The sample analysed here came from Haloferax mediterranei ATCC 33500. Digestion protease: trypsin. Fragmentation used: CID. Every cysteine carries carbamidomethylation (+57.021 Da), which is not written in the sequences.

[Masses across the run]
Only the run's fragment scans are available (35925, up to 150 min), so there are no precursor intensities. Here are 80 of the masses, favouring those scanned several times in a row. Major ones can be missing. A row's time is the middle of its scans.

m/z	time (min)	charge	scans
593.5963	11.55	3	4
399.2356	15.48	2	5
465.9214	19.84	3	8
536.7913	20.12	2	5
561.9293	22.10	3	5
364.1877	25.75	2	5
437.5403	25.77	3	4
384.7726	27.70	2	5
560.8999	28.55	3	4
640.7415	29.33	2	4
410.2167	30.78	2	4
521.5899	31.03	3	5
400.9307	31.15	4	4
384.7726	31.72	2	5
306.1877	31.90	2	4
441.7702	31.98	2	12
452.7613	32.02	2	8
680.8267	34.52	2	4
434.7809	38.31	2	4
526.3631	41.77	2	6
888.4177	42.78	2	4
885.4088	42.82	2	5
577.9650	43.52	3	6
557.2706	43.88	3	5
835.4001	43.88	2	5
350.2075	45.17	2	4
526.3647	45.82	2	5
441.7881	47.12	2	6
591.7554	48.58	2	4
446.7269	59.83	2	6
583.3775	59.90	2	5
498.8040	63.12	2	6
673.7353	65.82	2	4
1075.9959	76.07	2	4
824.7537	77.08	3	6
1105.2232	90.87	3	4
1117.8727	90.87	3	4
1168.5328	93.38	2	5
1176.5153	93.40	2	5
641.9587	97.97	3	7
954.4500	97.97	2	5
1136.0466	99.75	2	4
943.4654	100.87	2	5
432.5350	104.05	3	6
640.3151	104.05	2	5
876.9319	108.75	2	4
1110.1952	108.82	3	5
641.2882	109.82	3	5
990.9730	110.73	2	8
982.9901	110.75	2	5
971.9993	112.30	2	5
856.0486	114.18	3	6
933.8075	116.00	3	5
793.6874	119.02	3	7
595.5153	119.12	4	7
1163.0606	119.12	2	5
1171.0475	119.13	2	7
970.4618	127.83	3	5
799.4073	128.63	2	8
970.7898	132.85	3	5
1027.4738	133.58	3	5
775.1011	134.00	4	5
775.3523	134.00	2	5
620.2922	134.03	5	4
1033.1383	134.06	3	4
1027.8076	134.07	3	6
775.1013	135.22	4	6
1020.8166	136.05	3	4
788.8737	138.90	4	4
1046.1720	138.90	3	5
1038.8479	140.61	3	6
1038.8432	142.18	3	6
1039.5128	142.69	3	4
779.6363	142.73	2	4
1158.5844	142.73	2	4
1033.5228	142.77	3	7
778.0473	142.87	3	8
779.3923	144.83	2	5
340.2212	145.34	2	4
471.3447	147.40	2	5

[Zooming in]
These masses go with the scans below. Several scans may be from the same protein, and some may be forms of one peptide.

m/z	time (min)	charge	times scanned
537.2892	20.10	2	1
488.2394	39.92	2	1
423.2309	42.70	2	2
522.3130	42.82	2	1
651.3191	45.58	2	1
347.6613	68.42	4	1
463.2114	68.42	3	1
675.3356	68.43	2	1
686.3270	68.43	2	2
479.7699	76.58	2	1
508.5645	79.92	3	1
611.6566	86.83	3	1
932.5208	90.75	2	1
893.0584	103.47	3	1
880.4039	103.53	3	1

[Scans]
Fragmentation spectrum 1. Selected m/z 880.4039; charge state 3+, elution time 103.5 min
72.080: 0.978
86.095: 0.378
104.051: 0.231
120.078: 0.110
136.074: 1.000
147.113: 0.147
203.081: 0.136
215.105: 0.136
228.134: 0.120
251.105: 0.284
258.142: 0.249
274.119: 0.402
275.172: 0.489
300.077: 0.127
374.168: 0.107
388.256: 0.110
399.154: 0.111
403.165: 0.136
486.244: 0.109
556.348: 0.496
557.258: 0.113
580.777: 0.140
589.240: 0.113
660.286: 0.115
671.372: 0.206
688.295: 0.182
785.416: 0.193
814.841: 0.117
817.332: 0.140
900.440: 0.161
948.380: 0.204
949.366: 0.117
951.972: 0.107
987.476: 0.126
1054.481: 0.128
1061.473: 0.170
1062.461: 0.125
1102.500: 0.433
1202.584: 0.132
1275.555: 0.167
Annotated peaks: {"y1+ +K": 147.113, "y2+ +Q": 275.172, "y3+ +L": 388.256, "y5+ +PA": 556.348, "y6+ +D": 671.372, "y7+ +N": 785.416, "y8+ +D": 900.440, "y9+ +S": 987.476, "y10+ +D": 1102.500, "y19++": 1054.481, "b2+ +MA": 203.081, "b3+ +A": 274.119, "b4+ +E": 403.165, "b6+ +EG": 589.240, "b7+ +V": 688.295, "b8+ +E": 817.332, "b9+ +M": 948.380, "b10+ +L": 1061.473, "b12+ +VD": 1275.555, "y2-NH3+": 258.142, "int VD": 215.105, "V immonium": 72.080, "L/I immonium": 86.095, "M immonium": 104.051, "Y immonium": 136.074}
Assignment: MAAEEGVEMLVDYVDSDNDPALQK, 0.99

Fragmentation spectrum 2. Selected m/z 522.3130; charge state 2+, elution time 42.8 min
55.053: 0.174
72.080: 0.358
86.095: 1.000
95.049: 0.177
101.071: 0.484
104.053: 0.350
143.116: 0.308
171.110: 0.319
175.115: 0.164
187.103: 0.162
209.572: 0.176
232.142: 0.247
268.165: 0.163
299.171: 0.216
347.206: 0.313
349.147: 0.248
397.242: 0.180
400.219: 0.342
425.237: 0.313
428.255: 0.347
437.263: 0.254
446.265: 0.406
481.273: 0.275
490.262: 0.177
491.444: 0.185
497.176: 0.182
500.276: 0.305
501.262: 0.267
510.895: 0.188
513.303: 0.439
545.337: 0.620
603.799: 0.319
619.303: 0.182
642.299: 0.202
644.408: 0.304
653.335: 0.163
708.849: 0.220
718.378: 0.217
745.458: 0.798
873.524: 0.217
Annotated peaks: {"y3+ +ATR": 347.206, "y4+ +V": 446.265, "y5+ +V": 545.337, "y6+ +V": 644.408, "y7+ +T": 745.458, "y8+ +Q": 873.524, "y8++": 437.263, "b2+ +GL": 171.110, "b3+ +Q": 299.171, "b4+ +T": 400.219, "y4-H2O+": 428.255, "b5-H2O+": 481.273, "a2+": 143.116, "precursor-H2O++": 513.303, "V immonium": 72.080, "L/I immonium": 86.095, "Q immonium": 101.071}
Assignment: GLQTVVVATR, 0.99

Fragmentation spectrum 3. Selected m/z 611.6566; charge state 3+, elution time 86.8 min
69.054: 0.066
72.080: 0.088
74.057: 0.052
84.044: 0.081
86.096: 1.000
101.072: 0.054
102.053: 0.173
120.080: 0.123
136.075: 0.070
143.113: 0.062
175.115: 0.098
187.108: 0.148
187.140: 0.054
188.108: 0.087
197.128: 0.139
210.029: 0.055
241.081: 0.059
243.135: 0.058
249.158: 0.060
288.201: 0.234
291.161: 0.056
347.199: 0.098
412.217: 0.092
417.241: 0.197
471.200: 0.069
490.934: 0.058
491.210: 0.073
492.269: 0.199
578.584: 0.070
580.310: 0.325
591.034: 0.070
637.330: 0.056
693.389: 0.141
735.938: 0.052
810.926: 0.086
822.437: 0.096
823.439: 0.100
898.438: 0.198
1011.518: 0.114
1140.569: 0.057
Annotated peaks: {"y2+ +LR": 288.201, "y3+ +E": 417.241, "y4+ +Y": 580.310, "y5+ +L": 693.389, "y5++": 347.199, "y6+ +E": 822.437, "b6+": 637.330, "b9+ +FGG": 898.438, "b10+ +I": 1011.518, "b11+ +E": 1140.569, "b2-H2O+": 197.128, "b8-H2O++": 412.217, "int IE": 243.135, "V immonium": 72.080, "E-H2O immonium": 84.044, "L/I immonium": 86.096, "E immonium": 102.053, "F immonium": 120.080, "Y immonium": 136.075, "y6+ iso1": 823.439}
Assignment: TIDHVAFGGIELYELR, 0.90

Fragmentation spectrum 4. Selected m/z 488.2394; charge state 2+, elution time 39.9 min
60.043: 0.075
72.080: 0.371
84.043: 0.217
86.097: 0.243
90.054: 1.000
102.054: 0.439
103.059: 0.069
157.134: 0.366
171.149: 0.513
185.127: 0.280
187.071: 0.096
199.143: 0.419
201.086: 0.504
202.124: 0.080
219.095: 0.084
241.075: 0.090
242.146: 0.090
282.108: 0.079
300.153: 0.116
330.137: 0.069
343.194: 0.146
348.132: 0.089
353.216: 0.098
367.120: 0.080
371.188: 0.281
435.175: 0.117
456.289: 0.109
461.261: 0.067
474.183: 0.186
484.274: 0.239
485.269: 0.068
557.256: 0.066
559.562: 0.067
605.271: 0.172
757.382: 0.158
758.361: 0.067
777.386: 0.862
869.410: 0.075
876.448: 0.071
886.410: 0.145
Annotated peaks: {"y1+ +A": 90.054, "y2+ +E": 219.095, "y3+ +E": 348.132, "y4+ +S": 435.175, "y6+ +IG": 605.271, "b2+ +AL": 185.127, "b3+ +G": 242.146, "b4+ +E": 371.188, "b5+ +I": 484.274, "b8+ +GSE": 757.382, "b9+ +E": 886.410, "y2-H2O+": 201.086, "y5-H2O+": 474.183, "a2+": 157.134, "a4+": 343.194, "int GE": 187.071, "int LGE": 300.153, "S immonium": 60.043, "E-H2O immonium": 84.043, "L/I immonium": 86.097, "E immonium": 102.054, "E immonium iso1": 103.059}
Assignment: ALGEIGSEEA, 0.99

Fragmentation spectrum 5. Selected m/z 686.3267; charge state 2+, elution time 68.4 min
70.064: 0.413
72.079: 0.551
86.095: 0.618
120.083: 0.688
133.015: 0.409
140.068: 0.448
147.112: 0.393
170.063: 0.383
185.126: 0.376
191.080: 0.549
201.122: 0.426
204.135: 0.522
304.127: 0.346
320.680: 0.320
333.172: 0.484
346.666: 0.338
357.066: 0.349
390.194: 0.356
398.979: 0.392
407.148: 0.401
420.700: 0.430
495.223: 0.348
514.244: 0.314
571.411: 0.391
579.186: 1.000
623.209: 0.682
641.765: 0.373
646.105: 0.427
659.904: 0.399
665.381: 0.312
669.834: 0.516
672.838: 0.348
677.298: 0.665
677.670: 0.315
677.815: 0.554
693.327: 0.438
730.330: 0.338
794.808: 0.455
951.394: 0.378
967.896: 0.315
Annotated peaks: {"y1+ +K": 147.112, "y2+ +G": 204.135, "y3+ +E": 333.172, "y4+ +G": 390.194, "b5+": 514.244, "y8-H2O++": 420.700, "precursor-H2O++": 677.298, "precursor-NH3++": 677.815, "L/I immonium": 86.095, "F immonium": 120.083}
Assignment: EAELAADFLGEGK with a sodium ion in place of a proton (+21.982 Da); the site is not settled, 0.30

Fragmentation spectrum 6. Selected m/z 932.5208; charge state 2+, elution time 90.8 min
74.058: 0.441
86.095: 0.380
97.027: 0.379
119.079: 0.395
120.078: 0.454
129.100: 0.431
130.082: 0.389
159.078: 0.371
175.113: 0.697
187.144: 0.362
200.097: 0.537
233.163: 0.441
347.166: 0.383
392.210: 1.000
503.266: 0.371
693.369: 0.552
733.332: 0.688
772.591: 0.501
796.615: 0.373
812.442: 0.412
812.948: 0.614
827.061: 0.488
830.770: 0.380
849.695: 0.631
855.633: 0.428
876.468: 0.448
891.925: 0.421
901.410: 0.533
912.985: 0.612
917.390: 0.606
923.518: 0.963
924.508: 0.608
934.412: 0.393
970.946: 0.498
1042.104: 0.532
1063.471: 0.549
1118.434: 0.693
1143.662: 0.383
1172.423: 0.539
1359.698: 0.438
Annotated peaks: {"y4+": 392.210, "precursor-H2O++": 923.518, "L/I immonium": 86.095, "F immonium": 120.078}
Assignment: IGAAFDFGTLRPILTSGK, 0.60

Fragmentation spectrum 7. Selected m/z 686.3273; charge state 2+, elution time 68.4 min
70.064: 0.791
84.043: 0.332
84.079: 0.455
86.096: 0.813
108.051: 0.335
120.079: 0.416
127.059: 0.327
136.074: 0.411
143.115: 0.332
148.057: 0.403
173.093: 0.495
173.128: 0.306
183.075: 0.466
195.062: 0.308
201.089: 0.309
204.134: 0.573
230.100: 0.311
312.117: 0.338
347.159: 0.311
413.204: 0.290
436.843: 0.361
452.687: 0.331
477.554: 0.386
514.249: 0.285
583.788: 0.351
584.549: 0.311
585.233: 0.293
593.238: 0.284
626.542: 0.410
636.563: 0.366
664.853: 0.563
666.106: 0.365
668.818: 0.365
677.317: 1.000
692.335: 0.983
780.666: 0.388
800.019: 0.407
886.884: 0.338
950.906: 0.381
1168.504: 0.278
Annotated peaks: nothing assigned
Assignment: unidentified

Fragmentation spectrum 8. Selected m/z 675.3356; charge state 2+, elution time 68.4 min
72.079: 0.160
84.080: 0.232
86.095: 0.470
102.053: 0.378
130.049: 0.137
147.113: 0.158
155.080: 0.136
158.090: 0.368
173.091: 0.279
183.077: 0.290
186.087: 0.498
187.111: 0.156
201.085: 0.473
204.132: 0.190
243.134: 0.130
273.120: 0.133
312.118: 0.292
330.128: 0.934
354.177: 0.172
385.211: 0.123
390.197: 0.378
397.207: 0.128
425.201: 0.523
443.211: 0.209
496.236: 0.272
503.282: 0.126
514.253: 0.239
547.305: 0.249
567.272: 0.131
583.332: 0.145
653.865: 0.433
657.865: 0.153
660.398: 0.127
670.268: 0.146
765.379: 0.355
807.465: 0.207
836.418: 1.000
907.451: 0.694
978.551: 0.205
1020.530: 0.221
Annotated peaks: {"y1+ +K": 147.113, "y2+ +G": 204.132, "y4+ +GE": 390.197, "y5+ +L": 503.282, "y7+ +DF": 765.379, "y8+ +A": 836.418, "y9+ +A": 907.451, "y10+ +L": 1020.530, "b2+ +EA": 201.085, "b3+ +E": 330.128, "b4+ +L": 443.211, "b5+ +A": 514.253, "y2-NH3+": 187.111, "b2-H2O+": 183.077, "b3-H2O+": 312.118, "b4-H2O+": 425.201, "b5-H2O+": 496.236, "b6-H2O+": 567.272, "a1+": 102.053, "a2+": 173.091, "int EL": 243.134, "K-NH3 immonium": 84.080, "L/I immonium": 86.095}
Assignment: EAELAADFLGEGK, 0.99

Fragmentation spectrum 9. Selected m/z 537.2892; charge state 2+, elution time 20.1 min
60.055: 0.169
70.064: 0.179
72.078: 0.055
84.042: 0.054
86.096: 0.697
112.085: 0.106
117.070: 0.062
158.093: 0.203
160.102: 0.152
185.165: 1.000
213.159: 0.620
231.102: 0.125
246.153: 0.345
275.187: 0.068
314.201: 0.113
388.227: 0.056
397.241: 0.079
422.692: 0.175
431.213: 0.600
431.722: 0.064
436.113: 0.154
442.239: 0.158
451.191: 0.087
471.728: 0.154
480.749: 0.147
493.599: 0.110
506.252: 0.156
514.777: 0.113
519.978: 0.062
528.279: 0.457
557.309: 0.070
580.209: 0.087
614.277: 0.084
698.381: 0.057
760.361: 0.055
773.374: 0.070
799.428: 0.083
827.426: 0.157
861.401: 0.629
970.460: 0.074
Annotated peaks: {"y3+ +NVR": 388.227, "y6+ +ENE": 760.361, "y7+ +T": 861.401, "y7++": 431.213, "y8++ +V": 480.749, "b2+ +LV": 213.159, "b3+ +T": 314.201, "y1-NH3+": 158.093, "y5-NH3+": 614.277, "y7-NH3++": 422.692, "y8-H2O++": 471.728, "a2+": 185.165, "precursor-H2O++": 528.279, "V immonium": 72.078, "L/I immonium": 86.096, "R-NH3 immonium": 112.085}
Assignment: LVTENENVR, 0.80

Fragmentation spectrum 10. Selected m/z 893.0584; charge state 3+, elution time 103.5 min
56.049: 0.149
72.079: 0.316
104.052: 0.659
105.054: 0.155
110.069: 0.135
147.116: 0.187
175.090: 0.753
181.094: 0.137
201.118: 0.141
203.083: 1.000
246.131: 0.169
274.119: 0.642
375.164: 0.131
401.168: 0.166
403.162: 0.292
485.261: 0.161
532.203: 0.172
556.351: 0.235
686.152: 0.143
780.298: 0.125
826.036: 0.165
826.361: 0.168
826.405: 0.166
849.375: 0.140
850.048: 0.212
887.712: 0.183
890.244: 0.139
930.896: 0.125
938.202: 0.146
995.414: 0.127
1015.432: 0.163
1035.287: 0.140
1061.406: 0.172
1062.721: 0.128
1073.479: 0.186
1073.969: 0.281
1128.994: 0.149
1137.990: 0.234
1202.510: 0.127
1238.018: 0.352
Annotated peaks: {"y5+": 556.351, "y16++": 930.896, "y17++ +E": 995.414, "y19++ +GV": 1073.479, "y20++ +E": 1137.990, "y21++ +E": 1202.510, "y22++ +A": 1238.018, "b2+ +MA": 203.083, "b3+ +A": 274.119, "b4+ +E": 403.162, "b5+ +E": 532.203, "y20-H2O++": 1128.994, "a2+": 175.090, "a3+": 246.131, "a4+": 375.164, "V immonium": 72.079, "M immonium": 104.052, "M immonium iso1": 105.054}
Assignment: MAAEEGVEMLVDYVDSDNDPALQK with a potassium ion in place of a proton (+37.956 Da) (unlocalised), 0.35

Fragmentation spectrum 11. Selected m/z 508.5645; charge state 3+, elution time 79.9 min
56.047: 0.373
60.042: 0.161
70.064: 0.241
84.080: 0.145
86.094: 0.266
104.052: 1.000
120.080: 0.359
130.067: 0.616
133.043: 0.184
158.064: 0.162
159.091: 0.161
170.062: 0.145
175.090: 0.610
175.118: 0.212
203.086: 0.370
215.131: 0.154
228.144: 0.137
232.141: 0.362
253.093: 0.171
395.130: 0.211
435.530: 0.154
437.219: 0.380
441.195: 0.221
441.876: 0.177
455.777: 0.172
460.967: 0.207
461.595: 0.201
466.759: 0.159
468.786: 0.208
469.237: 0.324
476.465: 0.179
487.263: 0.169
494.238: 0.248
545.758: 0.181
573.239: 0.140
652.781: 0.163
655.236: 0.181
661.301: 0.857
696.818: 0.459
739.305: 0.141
Annotated peaks: {"y1+ +R": 175.118, "y2+ +G": 232.141, "y4+ +FD": 494.238, "y7++ +HEL": 437.219, "y10++ +WFD": 661.301, "y11++ +A": 696.818, "b2+ +MA": 203.086, "y10-NH3++": 652.781, "a2+": 175.090, "int DH": 253.093, "L/I immonium": 86.094, "M immonium": 104.052, "F immonium": 120.080, "W immonium": 159.091}
Assignment: MAWFDHELFDGR, 0.99

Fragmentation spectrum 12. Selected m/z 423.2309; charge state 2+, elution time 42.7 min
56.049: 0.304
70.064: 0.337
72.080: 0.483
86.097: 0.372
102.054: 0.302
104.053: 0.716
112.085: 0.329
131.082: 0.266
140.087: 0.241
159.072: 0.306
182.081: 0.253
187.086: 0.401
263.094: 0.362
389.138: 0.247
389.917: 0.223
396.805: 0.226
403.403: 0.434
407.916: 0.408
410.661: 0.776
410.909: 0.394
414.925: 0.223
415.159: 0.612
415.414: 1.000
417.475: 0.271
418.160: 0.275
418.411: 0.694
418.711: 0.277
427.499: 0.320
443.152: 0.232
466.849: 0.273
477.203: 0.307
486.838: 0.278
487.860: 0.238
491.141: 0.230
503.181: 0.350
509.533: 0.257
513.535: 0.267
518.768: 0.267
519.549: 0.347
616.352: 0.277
Annotated peaks: {"y5+": 616.352, "a2+": 131.082, "L/I immonium": 86.097, "R-NH3 immonium": 112.085}
Assignment: ASAAWALR, 0.60

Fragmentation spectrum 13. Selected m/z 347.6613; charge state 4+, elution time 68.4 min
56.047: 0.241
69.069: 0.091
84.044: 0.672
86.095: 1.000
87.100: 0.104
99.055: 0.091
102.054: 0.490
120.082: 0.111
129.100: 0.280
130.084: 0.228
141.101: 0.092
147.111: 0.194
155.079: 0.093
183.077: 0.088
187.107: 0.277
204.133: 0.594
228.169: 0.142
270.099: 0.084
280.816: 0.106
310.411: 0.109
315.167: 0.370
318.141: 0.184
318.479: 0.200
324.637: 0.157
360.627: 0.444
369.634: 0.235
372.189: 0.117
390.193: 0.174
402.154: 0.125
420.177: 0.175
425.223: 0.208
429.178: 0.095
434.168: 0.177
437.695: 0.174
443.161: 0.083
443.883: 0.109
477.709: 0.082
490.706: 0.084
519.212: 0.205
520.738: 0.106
Annotated peaks: {"y1+ +K": 147.111, "y2+ +G": 204.133, "y4+ +GE": 390.193, "y8++": 437.695, "y1-NH3+": 130.084, "y2-NH3+": 187.107, "y3-H2O+": 315.167, "y4-H2O+": 372.189, "y8-NH3++": 429.178, "y10-H2O++": 520.738, "b2-H2O+": 183.077, "a1+": 102.054, "E-H2O immonium": 84.044, "L/I immonium": 86.095, "F immonium": 120.082}
Assignment: EAELAADFLGEGK with a potassium ion in place of a proton (+37.956 Da); the site is not settled, 0.40

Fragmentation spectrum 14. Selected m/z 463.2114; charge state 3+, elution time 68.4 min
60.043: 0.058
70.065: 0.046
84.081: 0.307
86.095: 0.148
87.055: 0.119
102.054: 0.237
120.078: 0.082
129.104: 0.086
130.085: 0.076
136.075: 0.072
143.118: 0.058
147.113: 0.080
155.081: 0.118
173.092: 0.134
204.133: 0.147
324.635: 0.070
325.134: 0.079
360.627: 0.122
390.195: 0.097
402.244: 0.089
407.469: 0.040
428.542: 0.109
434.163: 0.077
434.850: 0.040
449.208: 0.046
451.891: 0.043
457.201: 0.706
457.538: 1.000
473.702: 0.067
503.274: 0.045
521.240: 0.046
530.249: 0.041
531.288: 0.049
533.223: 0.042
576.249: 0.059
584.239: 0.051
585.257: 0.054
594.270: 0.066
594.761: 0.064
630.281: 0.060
Annotated peaks: {"y1+ +K": 147.113, "y2+ +G": 204.133, "y4+ +GE": 390.195, "y5+ +L": 503.274, "y11++": 594.270, "y1-NH3+": 130.085, "y10-NH3++": 521.240, "y11-H2O++": 585.257, "a1+": 102.054, "a2+": 173.092, "precursor-H2O+++": 457.201, "precursor-NH3+++": 457.538, "K-NH3 immonium": 84.081, "L/I immonium": 86.095, "F immonium": 120.078}
Assignment: EAELAADFLGEGK, carrying a potassium ion in place of a proton (+37.956 Da) at an undetermined site, 0.40

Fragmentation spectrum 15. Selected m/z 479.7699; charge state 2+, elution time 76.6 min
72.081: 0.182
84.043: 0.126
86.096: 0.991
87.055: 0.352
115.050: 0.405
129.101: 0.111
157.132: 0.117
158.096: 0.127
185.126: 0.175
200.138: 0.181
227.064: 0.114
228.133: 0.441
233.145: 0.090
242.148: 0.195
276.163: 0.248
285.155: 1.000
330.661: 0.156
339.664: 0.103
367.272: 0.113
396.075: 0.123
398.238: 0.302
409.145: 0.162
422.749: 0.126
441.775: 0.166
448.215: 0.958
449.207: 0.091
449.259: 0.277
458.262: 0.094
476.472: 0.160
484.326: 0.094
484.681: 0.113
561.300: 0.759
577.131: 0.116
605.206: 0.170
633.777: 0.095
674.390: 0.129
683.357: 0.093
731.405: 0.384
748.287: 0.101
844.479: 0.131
Annotated peaks: {"y2+ +TR": 276.163, "y4+ +GD": 448.215, "y5+ +L": 561.300, "y6+ +L": 674.390, "y7+ +G": 731.405, "y8+ +L": 844.479, "y8++": 422.749, "b1+ +(+43.01)-A": 115.050, "b2+ +L": 228.133, "b3+ +G": 285.155, "b4+ +L": 398.238, "a1+": 87.055, "a2+": 200.138, "L/I immonium": 86.096}
Assignment: (+43.01)-ALGLLGDTR, 0.90

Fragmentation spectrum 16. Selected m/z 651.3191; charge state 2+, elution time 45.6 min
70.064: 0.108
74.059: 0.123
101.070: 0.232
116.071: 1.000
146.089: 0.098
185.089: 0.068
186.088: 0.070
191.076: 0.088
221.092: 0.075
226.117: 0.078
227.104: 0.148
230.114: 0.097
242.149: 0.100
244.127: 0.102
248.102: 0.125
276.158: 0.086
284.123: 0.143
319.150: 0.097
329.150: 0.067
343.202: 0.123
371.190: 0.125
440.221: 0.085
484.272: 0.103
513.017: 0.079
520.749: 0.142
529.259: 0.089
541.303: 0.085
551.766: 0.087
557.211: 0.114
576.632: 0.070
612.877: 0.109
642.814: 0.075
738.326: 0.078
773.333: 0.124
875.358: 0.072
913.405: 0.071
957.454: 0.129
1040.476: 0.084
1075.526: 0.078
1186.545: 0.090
Compared with scan 4, this peptide measures about 326.16 Da heavier. Shared peaks include scan 4's b3+, b4+ and b5+.
Annotated peaks: {"y1+ +P": 116.071, "y2+ +Q": 244.127, "b3+ +ALG": 242.149, "b4+ +E": 371.190, "b5+ +I": 484.272, "b6+ +G": 541.303, "b10+": 957.454, "b12+ +TQ": 1186.545, "y2-H2O+": 226.117, "y2-NH3+": 227.104, "b11-H2O+": 1040.476, "precursor-NH3++": 642.814, "int TQ": 230.114, "P immonium": 70.064, "T immonium": 74.059, "Q immonium": 101.070}
Assignment: ALGEIGSEEATQP, 0.99

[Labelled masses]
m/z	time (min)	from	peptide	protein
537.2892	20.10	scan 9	LVTENENVR (uncertain)	HEAT repeat domain-containing protein (I3R3C6), if the peptide is right
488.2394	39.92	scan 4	ALGEIGSEEA	HEAT repeat domain-containing protein (I3R3C6)
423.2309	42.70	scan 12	ASAAWALR (uncertain)	HEAT repeat domain-containing protein (I3R3C6), if the peptide is right
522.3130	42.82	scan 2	GLQTVVVATR	VOC family protein (I3R897)
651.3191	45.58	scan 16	ALGEIGSEEATQP	HEAT repeat domain-containing protein (I3R3C6)
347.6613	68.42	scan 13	EAELAADFLGEGK and a potassium ion in place of a proton (+37.956 Da), position not fixed by the fragments (only a guess)	HEAT repeat domain-containing protein (I3R3C6), if the peptide is right
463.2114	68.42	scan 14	EAELAADFLGEGK plus a potassium ion in place of a proton (+37.956 Da), site not determined (only a guess)	HEAT repeat domain-containing protein (I3R3C6), if the peptide is right
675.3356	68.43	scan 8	EAELAADFLGEGK	HEAT repeat domain-containing protein (I3R3C6)
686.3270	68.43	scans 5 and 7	EAELAADFLGEGK with a sodium ion in place of a proton (+21.982 Da) (unlocalised) (only a guess)	HEAT repeat domain-containing protein (I3R3C6), if the peptide is right
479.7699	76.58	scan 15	(+43.01)-ALGLLGDTR	HEAT repeat domain-containing protein (I3R3C6)
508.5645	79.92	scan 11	MAWFDHELFDGR	VOC family protein (I3R897)
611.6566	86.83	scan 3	TIDHVAFGGIELYELR	VOC family protein (I3R897)
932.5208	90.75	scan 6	IGAAFDFGTLRPILTSGK (uncertain)	DUF4013 domain-containing protein (I3R8I6), if the peptide is right
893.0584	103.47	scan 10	MAAEEGVEMLVDYVDSDNDPALQK, carrying a potassium ion in place of a proton (+37.956 Da) at an undetermined site (only a guess)	HEAT repeat domain-containing protein (I3R3C6), if the peptide is right
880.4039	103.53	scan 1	MAAEEGVEMLVDYVDSDNDPALQK	HEAT repeat domain-containing protein (I3R3C6)

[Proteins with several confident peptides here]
- Scans 1, 4, 8, 15 and 16: 5 peptides of HEAT repeat domain-containing protein (HFX_1018, I3R3C6). These scans cover residues 283-306, 311-323, 342-350 and 401-413 of its 420 residues. Scans 5, 9, 10, 12, 13 and 14 may belong here too.
- Scans 2, 3 and 11: 3 peptides of VOC family protein (HFX_2781, I3R897). These scans cover residues 4-19, 158-167 and 254-265 of its 272 residues.